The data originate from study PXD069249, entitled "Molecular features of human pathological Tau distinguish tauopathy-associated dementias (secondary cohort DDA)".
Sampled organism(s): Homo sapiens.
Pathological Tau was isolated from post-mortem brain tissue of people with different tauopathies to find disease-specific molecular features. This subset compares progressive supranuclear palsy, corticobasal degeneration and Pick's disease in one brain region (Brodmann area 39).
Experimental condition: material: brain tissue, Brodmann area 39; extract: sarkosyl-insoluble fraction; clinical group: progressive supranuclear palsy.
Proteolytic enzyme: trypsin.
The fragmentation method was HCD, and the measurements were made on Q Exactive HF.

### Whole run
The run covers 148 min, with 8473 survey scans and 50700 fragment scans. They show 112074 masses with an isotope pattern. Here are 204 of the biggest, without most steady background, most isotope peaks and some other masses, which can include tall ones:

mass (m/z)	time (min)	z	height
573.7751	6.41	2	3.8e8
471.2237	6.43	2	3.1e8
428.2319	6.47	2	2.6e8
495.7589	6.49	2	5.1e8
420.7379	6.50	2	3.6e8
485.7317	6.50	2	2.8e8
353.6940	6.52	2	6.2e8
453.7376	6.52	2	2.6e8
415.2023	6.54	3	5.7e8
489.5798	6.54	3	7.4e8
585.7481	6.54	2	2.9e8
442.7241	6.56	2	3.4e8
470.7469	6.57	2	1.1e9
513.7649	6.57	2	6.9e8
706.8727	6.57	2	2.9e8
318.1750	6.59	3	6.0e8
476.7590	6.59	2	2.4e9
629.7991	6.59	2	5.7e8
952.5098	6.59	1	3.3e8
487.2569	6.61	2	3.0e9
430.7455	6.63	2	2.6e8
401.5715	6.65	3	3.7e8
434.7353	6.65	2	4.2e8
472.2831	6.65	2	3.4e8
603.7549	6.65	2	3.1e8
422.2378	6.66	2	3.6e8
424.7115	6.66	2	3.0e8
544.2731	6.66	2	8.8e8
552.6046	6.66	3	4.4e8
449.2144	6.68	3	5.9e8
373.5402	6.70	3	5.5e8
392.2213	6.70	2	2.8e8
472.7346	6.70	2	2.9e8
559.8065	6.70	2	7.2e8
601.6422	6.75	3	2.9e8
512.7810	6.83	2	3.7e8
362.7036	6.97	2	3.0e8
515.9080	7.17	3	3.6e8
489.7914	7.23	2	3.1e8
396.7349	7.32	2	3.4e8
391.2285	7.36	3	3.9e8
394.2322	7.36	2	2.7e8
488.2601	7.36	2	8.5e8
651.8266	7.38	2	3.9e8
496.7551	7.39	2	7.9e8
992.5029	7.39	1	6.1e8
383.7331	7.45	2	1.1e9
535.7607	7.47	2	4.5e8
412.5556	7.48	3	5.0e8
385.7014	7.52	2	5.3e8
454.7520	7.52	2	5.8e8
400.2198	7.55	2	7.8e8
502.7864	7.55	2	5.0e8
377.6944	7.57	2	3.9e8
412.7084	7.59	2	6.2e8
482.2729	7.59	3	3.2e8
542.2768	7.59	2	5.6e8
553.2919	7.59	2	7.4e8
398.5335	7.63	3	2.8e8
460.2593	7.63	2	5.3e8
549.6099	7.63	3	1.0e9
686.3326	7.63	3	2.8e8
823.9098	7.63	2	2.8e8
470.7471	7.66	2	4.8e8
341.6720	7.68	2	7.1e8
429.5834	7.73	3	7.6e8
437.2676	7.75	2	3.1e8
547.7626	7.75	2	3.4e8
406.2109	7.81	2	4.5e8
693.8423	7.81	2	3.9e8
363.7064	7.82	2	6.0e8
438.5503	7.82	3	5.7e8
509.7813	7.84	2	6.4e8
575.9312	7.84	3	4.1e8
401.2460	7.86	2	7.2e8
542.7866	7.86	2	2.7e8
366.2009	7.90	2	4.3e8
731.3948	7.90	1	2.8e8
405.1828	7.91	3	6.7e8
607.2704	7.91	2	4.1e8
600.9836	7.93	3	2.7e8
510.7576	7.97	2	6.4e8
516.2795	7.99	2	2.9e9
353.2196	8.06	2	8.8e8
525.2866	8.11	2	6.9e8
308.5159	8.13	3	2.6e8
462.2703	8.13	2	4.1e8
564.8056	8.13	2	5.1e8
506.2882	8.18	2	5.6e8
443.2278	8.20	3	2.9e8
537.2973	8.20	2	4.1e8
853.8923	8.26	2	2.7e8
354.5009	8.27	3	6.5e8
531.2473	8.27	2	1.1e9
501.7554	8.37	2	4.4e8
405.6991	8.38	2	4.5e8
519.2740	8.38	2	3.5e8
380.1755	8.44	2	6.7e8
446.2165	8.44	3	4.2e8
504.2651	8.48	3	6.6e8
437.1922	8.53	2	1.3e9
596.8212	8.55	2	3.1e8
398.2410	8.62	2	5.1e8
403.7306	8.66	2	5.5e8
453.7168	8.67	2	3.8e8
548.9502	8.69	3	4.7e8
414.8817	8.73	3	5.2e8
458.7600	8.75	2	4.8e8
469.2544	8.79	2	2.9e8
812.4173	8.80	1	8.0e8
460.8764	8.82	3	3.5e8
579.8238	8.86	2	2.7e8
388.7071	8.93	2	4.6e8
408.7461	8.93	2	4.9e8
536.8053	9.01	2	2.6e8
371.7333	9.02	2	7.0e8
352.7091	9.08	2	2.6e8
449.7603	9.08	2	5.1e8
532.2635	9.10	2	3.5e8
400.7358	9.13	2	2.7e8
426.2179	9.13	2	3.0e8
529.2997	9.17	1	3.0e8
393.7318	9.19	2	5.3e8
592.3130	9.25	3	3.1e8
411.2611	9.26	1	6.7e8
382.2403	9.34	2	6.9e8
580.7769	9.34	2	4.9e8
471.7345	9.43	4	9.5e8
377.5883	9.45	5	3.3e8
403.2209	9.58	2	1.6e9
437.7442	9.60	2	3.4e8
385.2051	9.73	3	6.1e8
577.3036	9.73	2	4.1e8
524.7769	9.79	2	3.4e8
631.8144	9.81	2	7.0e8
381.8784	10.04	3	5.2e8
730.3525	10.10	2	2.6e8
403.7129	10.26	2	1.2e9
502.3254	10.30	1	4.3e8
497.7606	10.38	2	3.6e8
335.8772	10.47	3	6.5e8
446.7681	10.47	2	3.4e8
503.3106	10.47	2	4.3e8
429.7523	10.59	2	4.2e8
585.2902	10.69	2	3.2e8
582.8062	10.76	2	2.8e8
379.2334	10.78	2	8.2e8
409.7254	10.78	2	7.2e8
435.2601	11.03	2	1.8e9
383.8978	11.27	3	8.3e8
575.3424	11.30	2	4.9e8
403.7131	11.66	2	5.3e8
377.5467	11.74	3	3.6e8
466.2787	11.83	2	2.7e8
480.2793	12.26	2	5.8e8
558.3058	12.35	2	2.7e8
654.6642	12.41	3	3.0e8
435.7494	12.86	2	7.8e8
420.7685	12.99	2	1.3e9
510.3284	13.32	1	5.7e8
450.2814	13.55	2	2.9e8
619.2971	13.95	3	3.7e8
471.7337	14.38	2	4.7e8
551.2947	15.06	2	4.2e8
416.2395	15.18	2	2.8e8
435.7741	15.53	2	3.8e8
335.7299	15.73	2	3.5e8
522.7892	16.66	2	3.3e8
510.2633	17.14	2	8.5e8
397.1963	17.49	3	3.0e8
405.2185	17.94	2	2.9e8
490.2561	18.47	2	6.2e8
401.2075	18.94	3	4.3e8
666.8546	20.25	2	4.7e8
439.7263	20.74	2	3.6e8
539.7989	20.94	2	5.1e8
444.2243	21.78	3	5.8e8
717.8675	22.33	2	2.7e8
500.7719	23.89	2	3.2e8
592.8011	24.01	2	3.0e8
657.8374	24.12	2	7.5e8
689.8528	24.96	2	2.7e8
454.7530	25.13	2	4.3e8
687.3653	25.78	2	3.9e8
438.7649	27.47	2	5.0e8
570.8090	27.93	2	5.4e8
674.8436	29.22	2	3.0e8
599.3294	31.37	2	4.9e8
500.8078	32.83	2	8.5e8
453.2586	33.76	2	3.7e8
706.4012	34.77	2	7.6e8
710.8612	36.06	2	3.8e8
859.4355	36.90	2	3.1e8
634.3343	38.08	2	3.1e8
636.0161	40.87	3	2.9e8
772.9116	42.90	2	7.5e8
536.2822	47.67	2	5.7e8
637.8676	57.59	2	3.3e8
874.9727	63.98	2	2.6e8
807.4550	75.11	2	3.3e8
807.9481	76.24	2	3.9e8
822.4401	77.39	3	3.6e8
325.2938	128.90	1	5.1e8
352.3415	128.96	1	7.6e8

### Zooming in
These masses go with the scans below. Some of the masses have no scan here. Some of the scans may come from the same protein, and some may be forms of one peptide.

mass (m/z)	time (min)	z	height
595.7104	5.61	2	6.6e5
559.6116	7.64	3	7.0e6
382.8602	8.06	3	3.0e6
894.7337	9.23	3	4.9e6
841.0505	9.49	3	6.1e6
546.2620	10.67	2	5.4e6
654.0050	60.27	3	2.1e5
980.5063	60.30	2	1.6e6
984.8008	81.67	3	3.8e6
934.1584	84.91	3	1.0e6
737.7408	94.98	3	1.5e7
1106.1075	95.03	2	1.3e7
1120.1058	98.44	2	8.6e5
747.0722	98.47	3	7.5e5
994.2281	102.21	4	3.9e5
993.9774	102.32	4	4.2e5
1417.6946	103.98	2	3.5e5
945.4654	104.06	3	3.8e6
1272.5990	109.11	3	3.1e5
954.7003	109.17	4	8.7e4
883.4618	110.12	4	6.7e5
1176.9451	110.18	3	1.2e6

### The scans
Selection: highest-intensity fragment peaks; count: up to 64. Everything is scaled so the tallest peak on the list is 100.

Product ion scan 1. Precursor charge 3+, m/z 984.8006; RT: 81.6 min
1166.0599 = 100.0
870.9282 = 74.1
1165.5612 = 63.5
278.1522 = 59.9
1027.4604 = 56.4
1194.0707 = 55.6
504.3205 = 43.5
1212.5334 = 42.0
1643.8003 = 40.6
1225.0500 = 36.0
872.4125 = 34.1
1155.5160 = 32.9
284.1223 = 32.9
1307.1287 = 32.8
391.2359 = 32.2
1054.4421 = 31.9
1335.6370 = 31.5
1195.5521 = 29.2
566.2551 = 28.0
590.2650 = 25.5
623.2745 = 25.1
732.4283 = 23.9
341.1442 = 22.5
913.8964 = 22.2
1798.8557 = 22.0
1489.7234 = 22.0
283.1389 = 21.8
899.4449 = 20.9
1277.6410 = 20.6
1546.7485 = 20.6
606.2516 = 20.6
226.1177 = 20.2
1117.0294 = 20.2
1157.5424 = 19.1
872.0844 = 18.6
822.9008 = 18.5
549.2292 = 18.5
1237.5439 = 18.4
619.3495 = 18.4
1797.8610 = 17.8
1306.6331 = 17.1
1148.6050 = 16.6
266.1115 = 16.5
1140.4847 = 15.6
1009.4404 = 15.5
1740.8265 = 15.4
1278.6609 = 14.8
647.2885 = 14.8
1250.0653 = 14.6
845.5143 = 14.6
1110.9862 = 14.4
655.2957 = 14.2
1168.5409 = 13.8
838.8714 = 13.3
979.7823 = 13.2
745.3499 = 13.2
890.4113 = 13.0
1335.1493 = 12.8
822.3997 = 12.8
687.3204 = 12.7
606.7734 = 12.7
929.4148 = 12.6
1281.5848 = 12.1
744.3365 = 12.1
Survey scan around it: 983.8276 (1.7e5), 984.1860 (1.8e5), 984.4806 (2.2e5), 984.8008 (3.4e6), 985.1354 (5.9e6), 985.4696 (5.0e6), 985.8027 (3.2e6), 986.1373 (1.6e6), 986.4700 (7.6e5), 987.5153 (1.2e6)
Leading candidate: GPEGPQGPP[Oxidation]GHQGPPGPDEC[Propionamide]EILDIIMK (70%)
Source protein: Collagen alpha-1(VI) chain (COL6A1, P12109), if the peptide is right
Assignments: {"internal PQ": 226.1177, "b3-H2O": 266.1115, "y2": 278.1522, "internal GPQ": 283.1389, "b3": 284.1223, "b4": 341.1442, "y3": 391.2359, "y4": 504.3205, "b6-NH3": 549.2292, "b6": 566.2551, "internal PP[Oxidation]GHQG": 590.2650, "b7-NH3": 606.2516, "b13²⁺": 606.7734, "y5": 619.3495, "b7": 623.2745, "b14²⁺": 655.2957, "y6": 732.4283, "y14²⁺": 822.3997, "y14²⁺ iso1": 822.9008, "y7": 845.5143, "y15²⁺": 870.9282, "b10": 890.4113, "y16²⁺": 899.4449, "b11-H2O": 1009.4404, "b11": 1027.4604, "b21²⁺": 1054.4421, "b22²⁺": 1110.9862, "y20²⁺": 1117.0294, "y9": 1148.6050, "b12": 1155.5160, "y21²⁺": 1165.5612, "y21²⁺ iso1": 1166.0599, "y22²⁺": 1194.0707, "b13": 1212.5334, "b24²⁺": 1225.0500, "y10": 1277.6410, "b25²⁺": 1281.5848, "y24²⁺": 1306.6331, "y24²⁺ iso1": 1307.1287, "y25²⁺": 1335.1493, "y12": 1489.7234, "y13": 1546.7485, "y14": 1643.8003, "y15": 1740.8265, "y16": 1797.8610, "y16 iso1": 1798.8557}

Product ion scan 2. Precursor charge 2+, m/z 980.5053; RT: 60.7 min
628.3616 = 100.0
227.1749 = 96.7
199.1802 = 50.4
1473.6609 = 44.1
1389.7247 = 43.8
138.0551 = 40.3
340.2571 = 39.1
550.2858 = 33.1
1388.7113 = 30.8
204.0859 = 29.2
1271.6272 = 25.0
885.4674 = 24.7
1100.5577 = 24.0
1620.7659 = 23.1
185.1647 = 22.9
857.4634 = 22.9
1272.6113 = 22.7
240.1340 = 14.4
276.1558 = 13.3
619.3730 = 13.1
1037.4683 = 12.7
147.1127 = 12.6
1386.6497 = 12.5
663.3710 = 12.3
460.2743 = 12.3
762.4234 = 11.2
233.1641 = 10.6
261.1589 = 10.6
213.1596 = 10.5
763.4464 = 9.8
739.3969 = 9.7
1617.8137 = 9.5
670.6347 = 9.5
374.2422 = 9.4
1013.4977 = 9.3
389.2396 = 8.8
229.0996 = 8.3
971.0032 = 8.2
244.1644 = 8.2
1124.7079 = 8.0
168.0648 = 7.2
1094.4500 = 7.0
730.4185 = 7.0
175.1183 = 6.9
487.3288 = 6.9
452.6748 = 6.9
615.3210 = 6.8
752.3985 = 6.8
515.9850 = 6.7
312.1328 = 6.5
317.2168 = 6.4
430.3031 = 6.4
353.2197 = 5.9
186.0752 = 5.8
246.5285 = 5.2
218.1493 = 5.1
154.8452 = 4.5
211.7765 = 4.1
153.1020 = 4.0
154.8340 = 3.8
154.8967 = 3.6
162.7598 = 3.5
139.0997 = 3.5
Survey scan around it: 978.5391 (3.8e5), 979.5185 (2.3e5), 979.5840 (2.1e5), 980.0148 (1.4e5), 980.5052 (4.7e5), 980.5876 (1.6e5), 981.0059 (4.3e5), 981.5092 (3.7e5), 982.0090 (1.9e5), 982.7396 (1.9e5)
Leading candidate: LLLFSDGNSQGAT[Formyl]PAAIEK (80%) or LLLFSDGNS[Formyl]QGATPAAIEK (10%)
Same sequence; the site is what is uncertain.
Source protein: Collagen alpha-1(VI) chain (COL6A1, P12109)
Assignments (best match): {"y1": 147.1127, "a2": 199.1802, "b2": 227.1749, "internal LF-CO": 233.1641, "internal PAA": 240.1340, "internal LF": 261.1589, "y2": 276.1558, "b3": 340.2571, "internal PAAI": 353.2197, "internal LLF": 374.2422, "y3": 389.2396, "y4": 460.2743, "b4": 487.3288, "y6": 628.3616, "y7-H2O": 739.3969, "y9": 885.4674, "y11": 1100.5577, "y13": 1271.6272, "y14": 1386.6497, "y16": 1620.7659}

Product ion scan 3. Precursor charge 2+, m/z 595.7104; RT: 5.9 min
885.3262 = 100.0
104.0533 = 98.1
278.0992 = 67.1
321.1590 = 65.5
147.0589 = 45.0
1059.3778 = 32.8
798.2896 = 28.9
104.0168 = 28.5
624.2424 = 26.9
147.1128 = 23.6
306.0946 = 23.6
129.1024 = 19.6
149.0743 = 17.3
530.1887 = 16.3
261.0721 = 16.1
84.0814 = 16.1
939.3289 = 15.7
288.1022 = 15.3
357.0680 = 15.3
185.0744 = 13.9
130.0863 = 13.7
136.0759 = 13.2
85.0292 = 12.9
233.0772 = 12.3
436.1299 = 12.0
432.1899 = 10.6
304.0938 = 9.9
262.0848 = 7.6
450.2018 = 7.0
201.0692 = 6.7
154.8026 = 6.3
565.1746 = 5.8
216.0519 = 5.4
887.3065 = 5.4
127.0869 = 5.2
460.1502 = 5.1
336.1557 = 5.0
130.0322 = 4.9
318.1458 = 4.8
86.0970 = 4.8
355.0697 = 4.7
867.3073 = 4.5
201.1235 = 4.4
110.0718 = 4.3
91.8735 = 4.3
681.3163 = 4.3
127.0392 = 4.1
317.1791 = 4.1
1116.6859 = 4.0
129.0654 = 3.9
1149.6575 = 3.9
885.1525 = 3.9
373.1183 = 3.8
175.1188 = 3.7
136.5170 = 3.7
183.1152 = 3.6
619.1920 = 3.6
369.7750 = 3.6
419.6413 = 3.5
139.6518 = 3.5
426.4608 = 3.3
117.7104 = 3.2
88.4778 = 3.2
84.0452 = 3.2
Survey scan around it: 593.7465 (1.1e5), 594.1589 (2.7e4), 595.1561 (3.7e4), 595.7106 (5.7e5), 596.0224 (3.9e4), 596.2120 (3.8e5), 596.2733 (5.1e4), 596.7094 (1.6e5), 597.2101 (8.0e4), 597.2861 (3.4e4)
Leading candidate: MC[Propionamide]SC[Propionamide]C[Propionamide]EC[Propionamide]K (99%)
Source protein: Collagen alpha-1(VI) chain (COL6A1, P12109)
Assignments: {"imm(E-H2O)": 84.0452, "imm(K-NH3)": 84.0814, "imm(M)": 104.0533, "y1-H2O": 129.1024, "y1-NH3": 130.0863, "y1": 147.1128, "internal C[Propionamide]S": 262.0848, "a2": 278.0992, "internal C[Propionamide]E": 304.0938, "b2": 306.0946, "y2": 321.1590, "y3-H2O": 432.1899, "internal C[Propionamide]SC[Propionamide]": 436.1299, "y3": 450.2018, "y7²⁺": 530.1887, "internal SC[Propionamide]C[Propionamide]E": 565.1746, "y4": 624.2424, "y5": 798.2896, "y6-H2O": 867.3073, "y6": 885.3262, "y7": 1059.3778}

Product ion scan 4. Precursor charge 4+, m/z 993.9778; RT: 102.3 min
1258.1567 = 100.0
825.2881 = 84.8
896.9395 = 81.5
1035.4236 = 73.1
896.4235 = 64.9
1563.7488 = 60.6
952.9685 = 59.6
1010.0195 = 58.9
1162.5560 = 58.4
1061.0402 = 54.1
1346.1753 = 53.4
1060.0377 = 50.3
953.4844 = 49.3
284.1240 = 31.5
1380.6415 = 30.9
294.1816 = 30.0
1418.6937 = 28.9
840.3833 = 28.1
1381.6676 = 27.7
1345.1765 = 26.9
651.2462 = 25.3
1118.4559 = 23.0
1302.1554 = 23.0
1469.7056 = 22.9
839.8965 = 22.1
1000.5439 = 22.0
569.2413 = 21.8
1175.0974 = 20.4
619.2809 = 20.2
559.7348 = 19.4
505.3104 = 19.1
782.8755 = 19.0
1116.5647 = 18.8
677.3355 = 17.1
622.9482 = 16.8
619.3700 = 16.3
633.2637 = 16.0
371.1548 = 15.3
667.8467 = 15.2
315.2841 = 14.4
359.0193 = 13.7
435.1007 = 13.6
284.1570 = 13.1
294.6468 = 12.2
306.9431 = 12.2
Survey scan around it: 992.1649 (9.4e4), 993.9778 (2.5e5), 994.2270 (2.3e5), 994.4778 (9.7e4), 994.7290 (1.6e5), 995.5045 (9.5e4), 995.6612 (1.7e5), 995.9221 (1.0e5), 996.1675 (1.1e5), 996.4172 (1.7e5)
Leading candidate: C[Propionamide]PDYTC[Propionamide]PITFSSPADITILLDGSASVGSHNFDTTKR via the M+1 peak (90%)
Source protein: Collagen alpha-1(VI) chain (COL6A1, P12109)
Assignments: {"internal PAD": 284.1240, "internal SPAD": 371.1548, "y4": 505.3104, "b5": 651.2462, "b6": 825.2881, "y16²⁺": 839.8965, "y17²⁺": 896.4235, "y18²⁺": 952.9685, "b8": 1035.4236, "y20²⁺": 1060.0377, "y21²⁺": 1116.5647, "b9-H2O": 1118.4559, "y10": 1162.5560, "y24²⁺": 1258.1567, "y26²⁺": 1345.1765, "y27²⁺": 1418.6937, "y15": 1563.7488}

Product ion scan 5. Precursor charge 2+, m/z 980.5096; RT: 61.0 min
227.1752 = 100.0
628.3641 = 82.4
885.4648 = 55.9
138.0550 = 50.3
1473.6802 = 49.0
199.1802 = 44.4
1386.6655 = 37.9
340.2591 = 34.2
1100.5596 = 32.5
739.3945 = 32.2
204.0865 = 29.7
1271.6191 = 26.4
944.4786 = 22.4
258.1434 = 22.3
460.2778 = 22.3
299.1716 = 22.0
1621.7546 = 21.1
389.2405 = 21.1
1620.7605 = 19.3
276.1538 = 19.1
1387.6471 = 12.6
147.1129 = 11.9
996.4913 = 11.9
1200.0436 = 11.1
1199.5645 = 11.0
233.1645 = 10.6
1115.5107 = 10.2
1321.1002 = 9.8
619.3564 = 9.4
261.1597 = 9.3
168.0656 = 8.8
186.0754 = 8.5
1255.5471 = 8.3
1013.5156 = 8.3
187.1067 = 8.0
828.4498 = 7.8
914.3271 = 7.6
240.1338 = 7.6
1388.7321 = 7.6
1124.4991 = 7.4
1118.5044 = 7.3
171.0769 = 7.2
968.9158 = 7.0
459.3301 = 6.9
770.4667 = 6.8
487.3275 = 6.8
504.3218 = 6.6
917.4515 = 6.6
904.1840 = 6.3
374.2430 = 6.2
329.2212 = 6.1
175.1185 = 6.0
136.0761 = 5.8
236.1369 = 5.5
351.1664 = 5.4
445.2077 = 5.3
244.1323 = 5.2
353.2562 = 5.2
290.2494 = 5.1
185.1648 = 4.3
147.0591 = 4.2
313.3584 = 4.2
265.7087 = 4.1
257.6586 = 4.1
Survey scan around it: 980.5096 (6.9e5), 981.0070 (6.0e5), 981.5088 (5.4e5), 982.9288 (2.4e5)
Leading candidate: LLLFSDGNSQGAT[Formyl]PAAIEK (90%)
Source protein: Collagen alpha-1(VI) chain (COL6A1, P12109)
Assignments: {"y1": 147.1129, "a2": 199.1802, "b2": 227.1752, "internal LF-CO": 233.1645, "internal PAA": 240.1338, "y2-H2O": 258.1434, "internal LF": 261.1597, "y2": 276.1538, "b3": 340.2591, "internal LLF": 374.2430, "y3": 389.2405, "a4": 459.3301, "y4": 460.2778, "b4": 487.3275, "y6": 628.3641, "y7-H2O": 739.3945, "y8": 828.4498, "y9": 885.4648, "y10-NH3": 996.4913, "y10": 1013.5156, "y11": 1100.5596, "y13": 1271.6191, "y14": 1386.6655, "y15": 1473.6802, "y16": 1620.7605, "y16 iso1": 1621.7546}

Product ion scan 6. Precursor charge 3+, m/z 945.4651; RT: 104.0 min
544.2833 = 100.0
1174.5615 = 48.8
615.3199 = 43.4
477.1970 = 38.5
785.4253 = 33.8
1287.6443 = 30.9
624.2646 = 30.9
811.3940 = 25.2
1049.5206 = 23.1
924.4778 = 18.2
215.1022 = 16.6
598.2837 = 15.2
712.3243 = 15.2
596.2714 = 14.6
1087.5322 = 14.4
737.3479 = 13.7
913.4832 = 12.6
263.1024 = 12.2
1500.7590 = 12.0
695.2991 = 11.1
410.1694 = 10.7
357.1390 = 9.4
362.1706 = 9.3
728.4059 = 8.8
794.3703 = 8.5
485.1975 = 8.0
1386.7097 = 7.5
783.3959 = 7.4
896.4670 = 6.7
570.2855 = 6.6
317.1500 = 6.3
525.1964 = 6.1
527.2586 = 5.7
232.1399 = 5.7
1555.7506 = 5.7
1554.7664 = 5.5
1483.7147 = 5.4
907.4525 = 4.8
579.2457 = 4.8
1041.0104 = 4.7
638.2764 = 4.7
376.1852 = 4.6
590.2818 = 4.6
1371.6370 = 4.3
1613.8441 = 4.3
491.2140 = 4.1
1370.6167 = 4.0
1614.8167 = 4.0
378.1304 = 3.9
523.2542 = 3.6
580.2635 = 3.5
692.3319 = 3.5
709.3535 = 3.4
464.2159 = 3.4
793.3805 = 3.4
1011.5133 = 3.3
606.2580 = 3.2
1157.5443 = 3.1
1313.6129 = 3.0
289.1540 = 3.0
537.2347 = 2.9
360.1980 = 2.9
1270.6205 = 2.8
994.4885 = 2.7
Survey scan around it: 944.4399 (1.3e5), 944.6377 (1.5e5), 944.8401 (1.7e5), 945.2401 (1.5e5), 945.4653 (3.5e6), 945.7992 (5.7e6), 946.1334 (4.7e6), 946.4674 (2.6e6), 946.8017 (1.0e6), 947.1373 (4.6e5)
Leading candidate: DVFDFIPGSDQLNVISC[Propionamide]QGLAPSQGR (99%)
Source protein: Collagen alpha-1(VI) chain (COL6A1, P12109)
Assignments: {"b2": 215.1022, "y2": 232.1399, "internal FD": 263.1024, "internal PGSD": 357.1390, "y3": 360.1980, "b3": 362.1706, "internal DFI": 376.1852, "internal FDF": 410.1694, "b4": 477.1970, "internal PGSDQ": 485.1975, "internal FDFI": 523.2542, "y5-NH3": 527.2586, "y5": 544.2833, "a5": 596.2714, "internal PGSDQL": 598.2837, "b5-H2O": 606.2580, "y6": 615.3199, "b5": 624.2646, "a6": 709.3535, "y7": 728.4059, "b6": 737.3479, "y8": 785.4253, "y9": 913.4832, "y20-NH3²⁺": 1041.0104, "y20²⁺": 1049.5206, "y10": 1087.5322, "y11-NH3": 1157.5443, "y11": 1174.5615, "y12-NH3": 1270.6205, "y12": 1287.6443, "y13": 1386.7097, "y14": 1500.7590, "y15": 1613.8441}

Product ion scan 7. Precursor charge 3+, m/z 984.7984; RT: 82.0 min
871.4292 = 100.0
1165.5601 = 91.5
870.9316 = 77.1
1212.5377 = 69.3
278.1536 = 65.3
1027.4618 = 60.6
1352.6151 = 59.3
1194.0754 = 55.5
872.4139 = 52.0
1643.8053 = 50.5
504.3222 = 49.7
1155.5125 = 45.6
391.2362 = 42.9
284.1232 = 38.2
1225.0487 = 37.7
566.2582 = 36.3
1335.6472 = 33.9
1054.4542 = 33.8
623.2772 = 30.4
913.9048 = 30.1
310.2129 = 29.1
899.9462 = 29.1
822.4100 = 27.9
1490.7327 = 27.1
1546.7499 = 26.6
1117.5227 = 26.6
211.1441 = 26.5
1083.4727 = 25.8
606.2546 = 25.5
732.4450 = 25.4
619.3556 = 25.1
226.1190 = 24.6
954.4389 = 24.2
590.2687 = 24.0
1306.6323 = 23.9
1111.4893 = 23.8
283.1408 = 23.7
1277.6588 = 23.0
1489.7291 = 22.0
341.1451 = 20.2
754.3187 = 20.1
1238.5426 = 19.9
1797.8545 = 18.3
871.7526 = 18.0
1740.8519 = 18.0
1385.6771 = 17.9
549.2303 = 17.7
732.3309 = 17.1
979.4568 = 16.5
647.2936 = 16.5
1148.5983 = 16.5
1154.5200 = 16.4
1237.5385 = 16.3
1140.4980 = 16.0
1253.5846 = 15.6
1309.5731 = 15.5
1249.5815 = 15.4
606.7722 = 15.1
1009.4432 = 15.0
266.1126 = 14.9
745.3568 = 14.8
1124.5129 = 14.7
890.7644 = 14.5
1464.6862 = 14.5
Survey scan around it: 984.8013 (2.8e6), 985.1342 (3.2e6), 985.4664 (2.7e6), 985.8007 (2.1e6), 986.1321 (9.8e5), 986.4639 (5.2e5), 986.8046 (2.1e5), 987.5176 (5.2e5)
Leading candidate: GPEGPQGPP[Oxidation]GHQGPPGPDEC[Propionamide]EILDIIMK (70%)
Source protein: Collagen alpha-1(VI) chain (COL6A1, P12109), if the peptide is right
Assignments: {"internal PQ": 226.1190, "b3-H2O": 266.1126, "y2": 278.1536, "internal GPQ": 283.1408, "b3": 284.1232, "b4": 341.1451, "y3": 391.2362, "y4": 504.3222, "b6-NH3": 549.2303, "b6": 566.2582, "internal PP[Oxidation]GHQG": 590.2687, "b7-NH3": 606.2546, "b13²⁺": 606.7722, "y5": 619.3556, "b7": 623.2772, "b16²⁺": 732.3309, "y6": 732.4450, "y12²⁺": 745.3568, "y14²⁺": 822.4100, "y15²⁺": 870.9316, "y15²⁺ iso1": 871.4292, "b11-H2O": 1009.4432, "b11": 1027.4618, "b21²⁺": 1054.4542, "y9": 1148.5983, "b12": 1155.5125, "y21²⁺": 1165.5601, "y22²⁺": 1194.0754, "b13": 1212.5377, "b24²⁺": 1225.0487, "y23-NH3²⁺": 1249.5815, "y10": 1277.6588, "y24²⁺": 1306.6323, "b14": 1309.5731, "y12": 1489.7291, "y12 iso1": 1490.7327, "y13": 1546.7499, "y14": 1643.8053, "y15": 1740.8519, "y16": 1797.8545}

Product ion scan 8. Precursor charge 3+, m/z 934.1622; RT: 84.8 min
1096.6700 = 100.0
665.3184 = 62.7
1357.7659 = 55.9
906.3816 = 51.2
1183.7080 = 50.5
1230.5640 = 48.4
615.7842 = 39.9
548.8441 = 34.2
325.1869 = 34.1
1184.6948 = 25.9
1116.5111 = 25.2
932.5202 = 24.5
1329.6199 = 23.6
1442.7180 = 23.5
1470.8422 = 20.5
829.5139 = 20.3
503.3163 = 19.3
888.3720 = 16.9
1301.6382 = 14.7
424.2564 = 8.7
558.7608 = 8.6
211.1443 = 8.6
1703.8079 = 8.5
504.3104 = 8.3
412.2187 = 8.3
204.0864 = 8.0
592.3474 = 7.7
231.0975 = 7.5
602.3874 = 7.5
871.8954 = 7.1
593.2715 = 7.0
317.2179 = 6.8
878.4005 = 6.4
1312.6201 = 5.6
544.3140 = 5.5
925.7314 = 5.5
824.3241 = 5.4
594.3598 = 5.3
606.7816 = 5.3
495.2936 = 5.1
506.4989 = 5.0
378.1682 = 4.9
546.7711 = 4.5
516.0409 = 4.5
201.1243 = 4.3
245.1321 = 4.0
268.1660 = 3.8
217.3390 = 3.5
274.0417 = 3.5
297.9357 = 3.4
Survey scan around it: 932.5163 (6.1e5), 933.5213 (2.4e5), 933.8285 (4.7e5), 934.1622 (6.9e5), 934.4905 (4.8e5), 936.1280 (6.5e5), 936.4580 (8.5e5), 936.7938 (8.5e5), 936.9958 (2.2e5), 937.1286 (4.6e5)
Leading candidate: SDTQ[Deamidated]RDTTPLNVLC[Propionamide]SPGIQVVSVGIK via the M+1 peak (90%)
Source protein: Collagen alpha-1(VI) chain (COL6A1, P12109)
Assignments: {"internal PL": 211.1443, "internal TQ[Deamidated]": 231.0975, "internal PGI": 268.1660, "y3": 317.2179, "internal PLN": 325.1869, "internal PLNV": 424.2564, "internal PGIQV": 495.2936, "y5": 503.3163, "y11²⁺": 548.8441, "b10²⁺": 558.7608, "y12²⁺": 592.3474, "internal PGIQVV": 594.3598, "y6": 602.3874, "b11-H2O²⁺": 606.7816, "b11²⁺": 615.7842, "b12²⁺": 665.3184, "y8": 829.5139, "b8-H2O": 888.3720, "b8": 906.3816, "y11": 1096.6700, "b10": 1116.5111, "y12": 1183.7080, "b11": 1230.5640, "a12": 1301.6382, "b12-NH3": 1312.6201, "b12": 1329.6199, "y13": 1357.7659, "b13": 1442.7180, "y14": 1470.8422, "b15": 1703.8079}

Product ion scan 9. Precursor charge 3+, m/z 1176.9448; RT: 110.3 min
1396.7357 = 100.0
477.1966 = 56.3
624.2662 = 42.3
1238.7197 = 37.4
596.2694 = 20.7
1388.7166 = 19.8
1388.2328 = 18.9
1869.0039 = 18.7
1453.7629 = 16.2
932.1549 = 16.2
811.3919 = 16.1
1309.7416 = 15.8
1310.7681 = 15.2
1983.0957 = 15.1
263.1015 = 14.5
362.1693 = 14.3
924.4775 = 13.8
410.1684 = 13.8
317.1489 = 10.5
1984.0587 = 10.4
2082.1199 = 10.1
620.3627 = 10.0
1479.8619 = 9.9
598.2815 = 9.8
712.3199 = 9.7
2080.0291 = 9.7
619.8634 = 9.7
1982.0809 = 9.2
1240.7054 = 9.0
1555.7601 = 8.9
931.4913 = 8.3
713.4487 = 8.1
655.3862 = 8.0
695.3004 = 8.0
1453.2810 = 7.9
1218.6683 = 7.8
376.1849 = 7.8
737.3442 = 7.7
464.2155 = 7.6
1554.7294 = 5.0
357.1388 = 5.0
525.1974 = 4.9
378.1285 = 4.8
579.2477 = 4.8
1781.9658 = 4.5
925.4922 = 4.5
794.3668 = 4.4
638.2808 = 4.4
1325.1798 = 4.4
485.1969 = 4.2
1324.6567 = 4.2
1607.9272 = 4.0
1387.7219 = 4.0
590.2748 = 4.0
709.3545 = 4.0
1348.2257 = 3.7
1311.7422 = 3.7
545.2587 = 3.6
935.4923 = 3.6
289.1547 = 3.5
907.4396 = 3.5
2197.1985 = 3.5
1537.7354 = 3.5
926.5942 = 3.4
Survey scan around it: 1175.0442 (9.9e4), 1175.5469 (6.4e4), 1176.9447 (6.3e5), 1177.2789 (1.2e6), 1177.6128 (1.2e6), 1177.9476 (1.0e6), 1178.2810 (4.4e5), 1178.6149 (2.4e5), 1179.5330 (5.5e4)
Against scan 6, the neutral mass is about 694.44 Da heavier. Shared peaks include scan 6's b3, b4, b5 and b6. Shifted by that mass: scan 6's y5 to 1238.7197 (y12 here), y6 to 1309.7416 (y13 here), y8 to 1479.8619 (y15 here), y9 to 1607.9272 (y16 here), y10 to 1781.9658 (y17 here).
Leading candidate: DVFDFIPGSDQLNVISC[Propionamide]QGLAPSQGRPGLSLVK (90%)
Source protein: Collagen alpha-1(VI) chain (COL6A1, P12109)
Assignments: {"internal FD": 263.1015, "internal PGSD": 357.1388, "b3": 362.1693, "internal DFI": 376.1849, "internal FDF": 410.1684, "b4": 477.1966, "internal PGSDQ": 485.1969, "a5": 596.2694, "internal PGSDQL": 598.2815, "y12²⁺": 619.8634, "y12²⁺ iso1": 620.3627, "b5": 624.2662, "y13²⁺": 655.3862, "a6": 709.3545, "y7": 713.4487, "b6": 737.3442, "y23²⁺": 1218.6683, "y12": 1238.7197, "y13": 1309.7416, "y26²⁺": 1348.2257, "y27-H2O²⁺": 1387.7219, "y27-NH3²⁺": 1388.2328, "y27²⁺": 1396.7357, "y28²⁺": 1453.2810, "y15": 1479.8619, "y16": 1607.9272, "y17": 1781.9658, "y18": 1869.0039, "y19": 1982.0809, "y19 iso1": 1983.0957}

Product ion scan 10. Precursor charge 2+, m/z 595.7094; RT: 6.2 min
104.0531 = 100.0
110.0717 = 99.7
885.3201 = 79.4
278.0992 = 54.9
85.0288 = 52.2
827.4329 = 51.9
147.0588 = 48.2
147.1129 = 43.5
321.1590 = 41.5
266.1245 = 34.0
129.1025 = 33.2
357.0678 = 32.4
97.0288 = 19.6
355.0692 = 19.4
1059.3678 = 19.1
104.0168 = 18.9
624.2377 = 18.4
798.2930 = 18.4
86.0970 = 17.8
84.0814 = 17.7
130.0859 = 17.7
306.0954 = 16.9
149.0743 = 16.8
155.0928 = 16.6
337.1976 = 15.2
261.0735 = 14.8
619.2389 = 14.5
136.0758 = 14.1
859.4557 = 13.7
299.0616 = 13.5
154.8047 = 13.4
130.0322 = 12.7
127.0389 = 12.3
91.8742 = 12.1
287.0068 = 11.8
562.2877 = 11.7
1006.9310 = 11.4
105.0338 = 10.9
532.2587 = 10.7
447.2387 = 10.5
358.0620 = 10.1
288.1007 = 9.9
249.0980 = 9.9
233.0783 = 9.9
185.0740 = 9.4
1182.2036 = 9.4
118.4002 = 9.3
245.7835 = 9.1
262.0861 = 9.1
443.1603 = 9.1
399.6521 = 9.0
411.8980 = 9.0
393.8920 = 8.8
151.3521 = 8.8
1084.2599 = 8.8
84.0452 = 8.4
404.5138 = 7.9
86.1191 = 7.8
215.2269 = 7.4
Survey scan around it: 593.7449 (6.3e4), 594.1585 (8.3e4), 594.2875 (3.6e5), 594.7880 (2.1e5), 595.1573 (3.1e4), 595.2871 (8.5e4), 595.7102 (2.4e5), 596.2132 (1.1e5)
The same precursor as scan 3 and at about the same time. Recurring here: that scan's b2, y1, y2, y4, y5, y6 and y7.
Leading candidate: MC[Propionamide]SC[Propionamide]C[Propionamide]EC[Propionamide]K (99%)
Source protein: Collagen alpha-1(VI) chain (COL6A1, P12109)
Assignments: {"imm(E-H2O)": 84.0452, "imm(K-NH3)": 84.0814, "imm(M)": 104.0531, "y1-H2O": 129.1025, "y1-NH3": 130.0859, "y1": 147.1129, "a2": 278.0992, "b2": 306.0954, "y2": 321.1590, "y5²⁺": 399.6521, "y6²⁺": 443.1603, "y4": 624.2377, "y5": 798.2930, "y6": 885.3201, "y7": 1059.3678}

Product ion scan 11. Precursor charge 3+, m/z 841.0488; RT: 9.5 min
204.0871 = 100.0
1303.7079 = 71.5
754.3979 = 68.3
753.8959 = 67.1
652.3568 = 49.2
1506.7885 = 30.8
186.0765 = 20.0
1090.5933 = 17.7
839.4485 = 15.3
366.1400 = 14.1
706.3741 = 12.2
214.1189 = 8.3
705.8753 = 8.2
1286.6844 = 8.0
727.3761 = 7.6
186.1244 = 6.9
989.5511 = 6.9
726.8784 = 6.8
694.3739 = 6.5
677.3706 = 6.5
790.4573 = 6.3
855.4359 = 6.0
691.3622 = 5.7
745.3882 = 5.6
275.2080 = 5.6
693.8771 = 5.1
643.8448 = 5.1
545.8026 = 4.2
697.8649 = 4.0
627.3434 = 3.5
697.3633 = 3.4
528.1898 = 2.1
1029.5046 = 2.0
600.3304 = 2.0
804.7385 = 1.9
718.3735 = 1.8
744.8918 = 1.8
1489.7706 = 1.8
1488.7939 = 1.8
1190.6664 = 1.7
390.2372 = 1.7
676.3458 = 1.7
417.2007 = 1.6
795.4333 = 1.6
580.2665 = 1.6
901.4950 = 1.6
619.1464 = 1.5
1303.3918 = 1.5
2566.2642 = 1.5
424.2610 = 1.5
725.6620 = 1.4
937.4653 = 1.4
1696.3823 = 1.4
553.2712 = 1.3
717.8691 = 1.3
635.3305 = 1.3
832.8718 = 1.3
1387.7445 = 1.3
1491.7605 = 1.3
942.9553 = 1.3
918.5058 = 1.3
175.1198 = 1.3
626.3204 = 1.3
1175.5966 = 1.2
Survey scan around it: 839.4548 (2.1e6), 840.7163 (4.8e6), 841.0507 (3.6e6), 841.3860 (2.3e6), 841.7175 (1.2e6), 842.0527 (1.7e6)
Leading candidate: N[Glycan:HexNAc2Hex5]VTAQIC[Propionamide]IDKK via the M+1 peak (90%)
Source protein: Collagen alpha-1(VI) chain (COL6A1, P12109)
Assignments: {"HexNAc-H2O": 186.0765, "a2": 186.1244, "HexNAc": 204.0871, "b2": 214.1189, "y2": 275.2080, "HexHexNAc": 366.1400, "y3": 390.2372, "Hex2HexNAc": 528.1898, "y9²⁺": 545.8026, "b6": 627.3434, "Y0²⁺": 652.3568, "y5": 677.3706, "Y1²⁺": 753.8959, "Y1²⁺ iso1": 754.3979, "y6": 790.4573, "Y2²⁺": 855.4359, "y7-NH3": 901.4950, "y7": 918.5058, "y8": 989.5511, "b9": 1029.5046, "y9": 1090.5933, "Y0": 1303.7079, "Y1": 1506.7885}

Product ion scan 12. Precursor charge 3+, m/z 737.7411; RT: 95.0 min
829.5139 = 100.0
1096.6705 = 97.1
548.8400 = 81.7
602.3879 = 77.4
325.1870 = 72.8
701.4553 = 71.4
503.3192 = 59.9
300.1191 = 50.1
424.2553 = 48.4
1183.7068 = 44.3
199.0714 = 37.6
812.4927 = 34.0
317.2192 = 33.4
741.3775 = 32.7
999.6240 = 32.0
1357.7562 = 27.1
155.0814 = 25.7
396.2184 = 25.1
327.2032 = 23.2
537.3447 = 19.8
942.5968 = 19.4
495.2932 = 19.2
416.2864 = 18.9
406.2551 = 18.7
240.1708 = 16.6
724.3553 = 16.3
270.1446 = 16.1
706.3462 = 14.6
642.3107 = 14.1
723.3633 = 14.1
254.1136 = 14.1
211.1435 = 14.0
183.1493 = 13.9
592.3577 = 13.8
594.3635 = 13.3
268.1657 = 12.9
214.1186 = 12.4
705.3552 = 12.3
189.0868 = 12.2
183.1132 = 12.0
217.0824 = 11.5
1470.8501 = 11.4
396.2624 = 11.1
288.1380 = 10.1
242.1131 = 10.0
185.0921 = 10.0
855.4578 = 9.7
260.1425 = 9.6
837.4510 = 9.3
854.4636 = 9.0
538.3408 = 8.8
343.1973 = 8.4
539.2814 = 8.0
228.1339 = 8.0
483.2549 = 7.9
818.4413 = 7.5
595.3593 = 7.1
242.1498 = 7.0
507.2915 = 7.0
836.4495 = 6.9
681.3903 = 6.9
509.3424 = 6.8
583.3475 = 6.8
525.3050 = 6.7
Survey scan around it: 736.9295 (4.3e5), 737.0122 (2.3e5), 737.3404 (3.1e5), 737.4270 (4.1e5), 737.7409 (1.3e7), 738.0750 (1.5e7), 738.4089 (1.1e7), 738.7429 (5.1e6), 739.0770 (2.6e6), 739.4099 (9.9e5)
Leading candidate: DTTPLNVLC[Propionamide]SPGIQVVSVGIK (99%)
Source protein: Collagen alpha-1(VI) chain (COL6A1, P12109)
Assignments: {"internal PG": 155.0814, "internal PL-CO": 183.1493, "internal SP": 185.0921, "a2": 189.0868, "b2-H2O": 199.0714, "internal PL": 211.1435, "internal NV": 214.1186, "b2": 217.0824, "internal LN": 228.1339, "internal SPG": 242.1131, "internal IQ": 242.1498, "internal LC[Propionamide]-CO": 260.1425, "internal PGI": 268.1657, "internal LC[Propionamide]": 288.1380, "b3-H2O": 300.1191, "y3": 317.2192, "internal PLN": 325.1870, "internal LNV": 327.2032, "internal VSVG": 343.1973, "y8-H2O²⁺": 406.2551, "y4": 416.2864, "internal PLNV": 424.2553, "internal PGIQV": 495.2932, "y5": 503.3192, "y11²⁺": 548.8400, "y12-H2O²⁺": 583.3475, "y12²⁺": 592.3577, "internal PGIQVV": 594.3635, "y6": 602.3879, "b6": 642.3107, "y7": 701.4553, "b7-H2O": 723.3633, "b7-NH3": 724.3553, "b7": 741.3775, "y8-NH3": 812.4927, "y8": 829.5139, "b8-H2O": 836.4495, "b8": 854.4636, "y9": 942.5968, "y10": 999.6240, "y11": 1096.6705, "y12": 1183.7068, "y13": 1357.7562, "y14": 1470.8501}

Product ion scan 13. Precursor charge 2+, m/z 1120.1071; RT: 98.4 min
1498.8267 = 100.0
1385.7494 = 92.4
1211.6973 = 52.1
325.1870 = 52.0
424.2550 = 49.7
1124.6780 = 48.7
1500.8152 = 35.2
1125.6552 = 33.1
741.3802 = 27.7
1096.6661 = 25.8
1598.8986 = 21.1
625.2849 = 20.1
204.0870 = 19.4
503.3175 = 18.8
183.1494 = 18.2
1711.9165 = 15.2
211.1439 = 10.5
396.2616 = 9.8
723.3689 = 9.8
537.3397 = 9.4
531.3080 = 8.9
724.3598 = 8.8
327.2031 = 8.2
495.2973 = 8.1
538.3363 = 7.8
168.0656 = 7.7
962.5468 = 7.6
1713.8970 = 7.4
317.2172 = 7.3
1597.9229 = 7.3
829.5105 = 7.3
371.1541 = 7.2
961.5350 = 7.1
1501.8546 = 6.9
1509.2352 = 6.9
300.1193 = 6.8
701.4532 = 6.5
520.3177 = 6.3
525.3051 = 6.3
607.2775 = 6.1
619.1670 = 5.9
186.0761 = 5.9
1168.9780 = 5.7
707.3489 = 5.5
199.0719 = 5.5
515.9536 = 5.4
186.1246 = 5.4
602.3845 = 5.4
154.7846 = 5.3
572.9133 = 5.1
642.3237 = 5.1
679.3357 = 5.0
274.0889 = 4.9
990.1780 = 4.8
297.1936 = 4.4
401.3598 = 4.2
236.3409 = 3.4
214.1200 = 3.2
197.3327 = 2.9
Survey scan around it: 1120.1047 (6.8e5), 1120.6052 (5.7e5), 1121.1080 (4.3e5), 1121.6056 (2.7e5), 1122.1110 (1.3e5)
Relative to scan 12, this peptide measures about 28.00 Da heavier. Shared peaks include scan 12's b7, y3, y5, y6, y7, y8 and y11. Moved by the same mass: that scan's y12 to 1211.6973, y13 to 1385.7494, y14 to 1498.8267.
Leading candidate: DTTPLNVLC[Propionamide]S[Formyl]PGIQVVSVGIK (85%)
Source protein: Collagen alpha-1(VI) chain (COL6A1, P12109)
Assignments: {"internal PL-CO": 183.1494, "internal NV-CO": 186.1246, "b2-H2O": 199.0719, "internal PL": 211.1439, "internal NV": 214.1200, "b3-H2O": 300.1193, "y3": 317.2172, "internal PLN": 325.1870, "internal LNV": 327.2031, "internal PLNV": 424.2550, "y5": 503.3175, "internal PLNVL": 537.3397, "y6": 602.3845, "b6-NH3": 625.2849, "y7": 701.4532, "b7-H2O": 723.3689, "b7": 741.3802, "y8": 829.5105, "y18²⁺": 961.5350, "y11": 1096.6661, "y12": 1211.6973, "y13": 1385.7494, "y14": 1498.8267}

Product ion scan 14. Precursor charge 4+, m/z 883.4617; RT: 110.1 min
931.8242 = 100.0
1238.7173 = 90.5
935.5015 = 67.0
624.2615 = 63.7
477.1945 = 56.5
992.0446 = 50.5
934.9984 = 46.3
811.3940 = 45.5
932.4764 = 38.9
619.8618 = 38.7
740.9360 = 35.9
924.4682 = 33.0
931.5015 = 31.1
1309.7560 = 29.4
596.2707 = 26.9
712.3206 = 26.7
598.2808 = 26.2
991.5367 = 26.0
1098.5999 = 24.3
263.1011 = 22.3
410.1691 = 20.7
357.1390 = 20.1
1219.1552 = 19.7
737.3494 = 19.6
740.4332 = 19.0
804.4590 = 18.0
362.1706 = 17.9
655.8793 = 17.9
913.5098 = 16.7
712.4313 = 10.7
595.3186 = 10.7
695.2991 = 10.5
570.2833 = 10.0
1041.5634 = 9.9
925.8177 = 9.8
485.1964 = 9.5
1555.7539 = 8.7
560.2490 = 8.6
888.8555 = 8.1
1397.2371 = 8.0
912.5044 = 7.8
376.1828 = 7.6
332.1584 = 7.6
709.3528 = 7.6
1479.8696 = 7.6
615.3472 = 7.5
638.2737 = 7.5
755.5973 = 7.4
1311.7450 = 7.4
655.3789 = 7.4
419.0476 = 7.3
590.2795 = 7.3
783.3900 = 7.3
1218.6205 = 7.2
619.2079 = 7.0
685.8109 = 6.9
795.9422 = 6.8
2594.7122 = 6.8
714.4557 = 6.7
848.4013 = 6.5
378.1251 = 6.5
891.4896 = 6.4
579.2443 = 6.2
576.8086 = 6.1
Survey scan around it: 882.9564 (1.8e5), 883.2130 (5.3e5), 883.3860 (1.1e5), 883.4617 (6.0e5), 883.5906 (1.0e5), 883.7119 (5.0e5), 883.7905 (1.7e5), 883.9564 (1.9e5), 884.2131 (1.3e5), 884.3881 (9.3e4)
Leading candidate: DVFDFIPGSDQLN[Deamidated]VISC[Propionamide]QGLAPSQGRPGLSLVK via the M+1 peak (65%) or DVFDFIPGSDQLNVISC[Propionamide]QGLAPSQGRPGLSLVK via the M+2 peak (20%)
The extra dalton could be deamidation or an isotope peak.
Source protein: Collagen alpha-1(VI) chain (COL6A1, P12109)
Assignments (best match): {"internal FD": 263.1011, "internal PGSD": 357.1390, "b3": 362.1706, "internal DFI": 376.1828, "internal FDF": 410.1691, "b4": 477.1945, "internal PGSDQ": 485.1964, "a5": 596.2707, "internal PGSDQL": 598.2808, "y12²⁺": 619.8618, "b5": 624.2615, "y13²⁺": 655.3789, "y13²⁺ iso1": 655.8793, "a6": 709.3528, "b6": 737.3494, "y15²⁺": 740.4332, "y15²⁺ iso1": 740.9360, "y16-NH3²⁺": 795.9422, "y16²⁺": 804.4590, "y17²⁺": 891.4896, "y27³⁺": 931.8242, "y18²⁺": 934.9984, "y18²⁺ iso1": 935.5015, "y19²⁺": 991.5367, "y19²⁺ iso1": 992.0446, "y21²⁺": 1098.5999, "y23²⁺": 1219.1552, "y12": 1238.7173, "y13": 1309.7560, "y27²⁺": 1397.2371, "y15": 1479.8696}

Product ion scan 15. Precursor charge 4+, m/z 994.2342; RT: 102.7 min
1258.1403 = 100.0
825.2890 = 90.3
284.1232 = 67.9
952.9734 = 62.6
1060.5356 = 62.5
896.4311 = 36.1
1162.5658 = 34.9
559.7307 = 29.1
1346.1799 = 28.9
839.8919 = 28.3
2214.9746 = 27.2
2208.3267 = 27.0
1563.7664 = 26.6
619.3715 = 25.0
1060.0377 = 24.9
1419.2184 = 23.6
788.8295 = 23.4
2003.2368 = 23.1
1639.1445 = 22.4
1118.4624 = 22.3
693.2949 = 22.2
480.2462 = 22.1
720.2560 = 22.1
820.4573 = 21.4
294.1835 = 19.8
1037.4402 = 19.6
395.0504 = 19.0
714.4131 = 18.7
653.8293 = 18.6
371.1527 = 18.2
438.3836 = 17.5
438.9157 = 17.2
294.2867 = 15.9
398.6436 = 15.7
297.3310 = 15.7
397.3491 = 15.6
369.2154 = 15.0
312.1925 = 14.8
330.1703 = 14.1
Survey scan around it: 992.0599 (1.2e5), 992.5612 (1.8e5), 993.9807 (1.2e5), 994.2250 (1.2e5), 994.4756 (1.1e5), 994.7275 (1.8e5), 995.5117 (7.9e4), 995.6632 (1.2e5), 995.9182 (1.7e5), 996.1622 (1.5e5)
Leading candidate: C[Propionamide]PDYTC[Propionamide]PITFSSPADITILLDGSASVGSHNFDTTKR via the M+2 peak (60%)
Source protein: Collagen alpha-1(VI) chain (COL6A1, P12109), if the peptide is right
Assignments: {"internal PAD": 284.1232, "internal PIT": 312.1925, "internal SPAD": 371.1527, "b6": 825.2890, "y16²⁺": 839.8919, "y17²⁺": 896.4311, "y18²⁺": 952.9734, "y20²⁺": 1060.0377, "y20²⁺ iso1": 1060.5356, "b9-H2O": 1118.4624, "y10": 1162.5658, "y24²⁺": 1258.1403}

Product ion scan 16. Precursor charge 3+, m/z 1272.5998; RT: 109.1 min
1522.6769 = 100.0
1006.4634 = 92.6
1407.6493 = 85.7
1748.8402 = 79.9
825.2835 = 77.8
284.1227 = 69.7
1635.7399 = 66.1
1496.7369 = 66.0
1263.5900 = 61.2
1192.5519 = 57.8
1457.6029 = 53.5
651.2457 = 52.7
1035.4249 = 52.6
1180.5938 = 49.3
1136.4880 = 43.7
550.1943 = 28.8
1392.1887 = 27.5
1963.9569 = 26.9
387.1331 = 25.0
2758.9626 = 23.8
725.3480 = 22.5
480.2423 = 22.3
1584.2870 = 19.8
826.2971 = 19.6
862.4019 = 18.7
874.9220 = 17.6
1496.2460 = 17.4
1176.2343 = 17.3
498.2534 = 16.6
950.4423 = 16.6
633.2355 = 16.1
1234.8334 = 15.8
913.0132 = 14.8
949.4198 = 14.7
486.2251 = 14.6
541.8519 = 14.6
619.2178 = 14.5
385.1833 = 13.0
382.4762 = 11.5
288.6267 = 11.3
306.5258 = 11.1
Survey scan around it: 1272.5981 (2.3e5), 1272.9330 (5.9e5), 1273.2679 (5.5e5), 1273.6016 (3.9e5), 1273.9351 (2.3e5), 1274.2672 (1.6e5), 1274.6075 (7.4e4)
Leading candidate: C[Propionamide]PDYTC[Propionamide]PITFSSPADITILLDGSASVGSHNFDTTK (99%)
Source protein: Collagen alpha-1(VI) chain (COL6A1, P12109)
Assignments: {"internal PAD": 284.1227, "b3": 387.1331, "internal PADIT": 498.2534, "b4": 550.1943, "b5-H2O": 633.2355, "b5": 651.2457, "y6": 725.3480, "b6": 825.2835, "y7": 862.4019, "y17²⁺": 874.9220, "y8": 949.4198, "y9": 1006.4634, "b8": 1035.4249, "b9": 1136.4880, "y11": 1192.5519, "y12": 1263.5900, "y14": 1407.6493, "b12": 1457.6029, "y29²⁺": 1496.2460, "y15": 1522.6769, "y16": 1635.7399, "y17": 1748.8402}

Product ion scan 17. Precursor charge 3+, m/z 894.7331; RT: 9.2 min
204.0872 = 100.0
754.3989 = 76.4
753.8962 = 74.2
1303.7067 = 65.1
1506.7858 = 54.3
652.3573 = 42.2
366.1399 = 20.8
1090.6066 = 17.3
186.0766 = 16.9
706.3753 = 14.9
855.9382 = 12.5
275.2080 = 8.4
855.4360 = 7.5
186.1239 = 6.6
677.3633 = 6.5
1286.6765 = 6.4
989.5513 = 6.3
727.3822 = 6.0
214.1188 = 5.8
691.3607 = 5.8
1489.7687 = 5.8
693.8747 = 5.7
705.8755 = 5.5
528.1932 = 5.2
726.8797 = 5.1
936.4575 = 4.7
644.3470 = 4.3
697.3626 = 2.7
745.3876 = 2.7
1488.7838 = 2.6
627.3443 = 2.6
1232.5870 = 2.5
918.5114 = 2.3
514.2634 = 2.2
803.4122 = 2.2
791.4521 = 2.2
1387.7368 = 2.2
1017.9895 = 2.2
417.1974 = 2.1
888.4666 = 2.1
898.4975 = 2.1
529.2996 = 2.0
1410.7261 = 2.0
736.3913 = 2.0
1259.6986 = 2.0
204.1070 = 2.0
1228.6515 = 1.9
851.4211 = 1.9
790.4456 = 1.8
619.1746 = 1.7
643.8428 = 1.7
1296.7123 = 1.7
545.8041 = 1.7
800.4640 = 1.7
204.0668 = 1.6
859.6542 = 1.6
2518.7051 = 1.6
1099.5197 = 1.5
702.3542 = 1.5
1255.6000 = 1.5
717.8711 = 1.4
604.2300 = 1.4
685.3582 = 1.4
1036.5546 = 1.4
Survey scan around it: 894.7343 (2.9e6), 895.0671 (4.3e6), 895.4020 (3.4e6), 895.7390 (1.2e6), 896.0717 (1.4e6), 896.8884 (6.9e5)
Leading candidate: N[Glycan:HexNAc2Hex6]VTAQIC[Propionamide]IDKK (90%)
Source protein: Collagen alpha-1(VI) chain (COL6A1, P12109)
Assignments: {"HexNAc-H2O": 186.0766, "a2": 186.1239, "HexNAc": 204.0872, "b2": 214.1188, "y2": 275.2080, "HexHexNAc": 366.1399, "b5": 514.2634, "Hex2HexNAc": 528.1932, "y9²⁺": 545.8041, "b6": 627.3443, "Y0²⁺": 652.3573, "y5": 677.3633, "Y1²⁺": 753.8962, "Y1²⁺ iso1": 754.3989, "y6": 790.4456, "Y2²⁺": 855.4360, "Y2²⁺ iso1": 855.9382, "y7": 918.5114, "Y3²⁺": 936.4575, "y8": 989.5513, "y9": 1090.6066, "Y0": 1303.7067, "Y1": 1506.7858}

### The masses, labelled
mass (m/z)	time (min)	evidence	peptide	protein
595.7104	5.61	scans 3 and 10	MC[Propionamide]SC[Propionamide]C[Propionamide]EC[Propionamide]K	COL6A1
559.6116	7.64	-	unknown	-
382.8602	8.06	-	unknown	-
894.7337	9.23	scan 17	N[Glycan:HexNAc2Hex6]VTAQIC[Propionamide]IDKK	COL6A1
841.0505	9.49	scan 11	N[Glycan:HexNAc2Hex5]VTAQIC[Propionamide]IDKK via the M+1 peak	COL6A1
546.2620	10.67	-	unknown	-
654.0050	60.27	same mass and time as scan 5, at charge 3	LLLFSDGNSQGAT[Formyl]PAAIEK	COL6A1
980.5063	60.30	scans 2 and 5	LLLFSDGNSQGAT[Formyl]PAAIEK	COL6A1
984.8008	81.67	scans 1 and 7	GPEGPQGPP[Oxidation]GHQGPPGPDEC[Propionamide]EILDIIMK (uncertain)	COL6A1, if the peptide is right
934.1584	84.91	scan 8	SDTQ[Deamidated]RDTTPLNVLC[Propionamide]SPGIQVVSVGIK via the M+1 peak	COL6A1
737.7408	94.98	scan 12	DTTPLNVLC[Propionamide]SPGIQVVSVGIK	COL6A1
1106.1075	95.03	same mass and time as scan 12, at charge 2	DTTPLNVLC[Propionamide]SPGIQVVSVGIK	COL6A1
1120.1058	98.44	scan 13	DTTPLNVLC[Propionamide]S[Formyl]PGIQVVSVGIK	COL6A1
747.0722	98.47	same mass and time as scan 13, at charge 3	DTTPLNVLC[Propionamide]S[Formyl]PGIQVVSVGIK	COL6A1
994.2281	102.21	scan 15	C[Propionamide]PDYTC[Propionamide]PITFSSPADITILLDGSASVGSHNFDTTKR via the M+2 peak (uncertain)	COL6A1, if the peptide is right
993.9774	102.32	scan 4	C[Propionamide]PDYTC[Propionamide]PITFSSPADITILLDGSASVGSHNFDTTKR via the M+1 peak	COL6A1
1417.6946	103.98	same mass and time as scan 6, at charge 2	DVFDFIPGSDQLNVISC[Propionamide]QGLAPSQGR	COL6A1
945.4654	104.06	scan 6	DVFDFIPGSDQLNVISC[Propionamide]QGLAPSQGR	COL6A1
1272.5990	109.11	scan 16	C[Propionamide]PDYTC[Propionamide]PITFSSPADITILLDGSASVGSHNFDTTK	COL6A1
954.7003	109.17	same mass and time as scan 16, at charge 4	C[Propionamide]PDYTC[Propionamide]PITFSSPADITILLDGSASVGSHNFDTTK	COL6A1
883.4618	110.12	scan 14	DVFDFIPGSDQLN[Deamidated]VISC[Propionamide]QGLAPSQGRPGLSLVK via the M+1 peak (uncertain)	COL6A1
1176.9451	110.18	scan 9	DVFDFIPGSDQLNVISC[Propionamide]QGLAPSQGRPGLSLVK	COL6A1

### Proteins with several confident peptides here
- Scans 2, 3, 4, 5, 6, 8, 9, 10, 11, 12, 13, 14, 16 and 17: 9 peptides of Collagen alpha-1(VI) chain (COL6A1, P12109). These scans cover residues 603-610, 732-790, 804-850 and 939-957 of its 1028 residues. Scans 1, 7 and 15 may belong here too.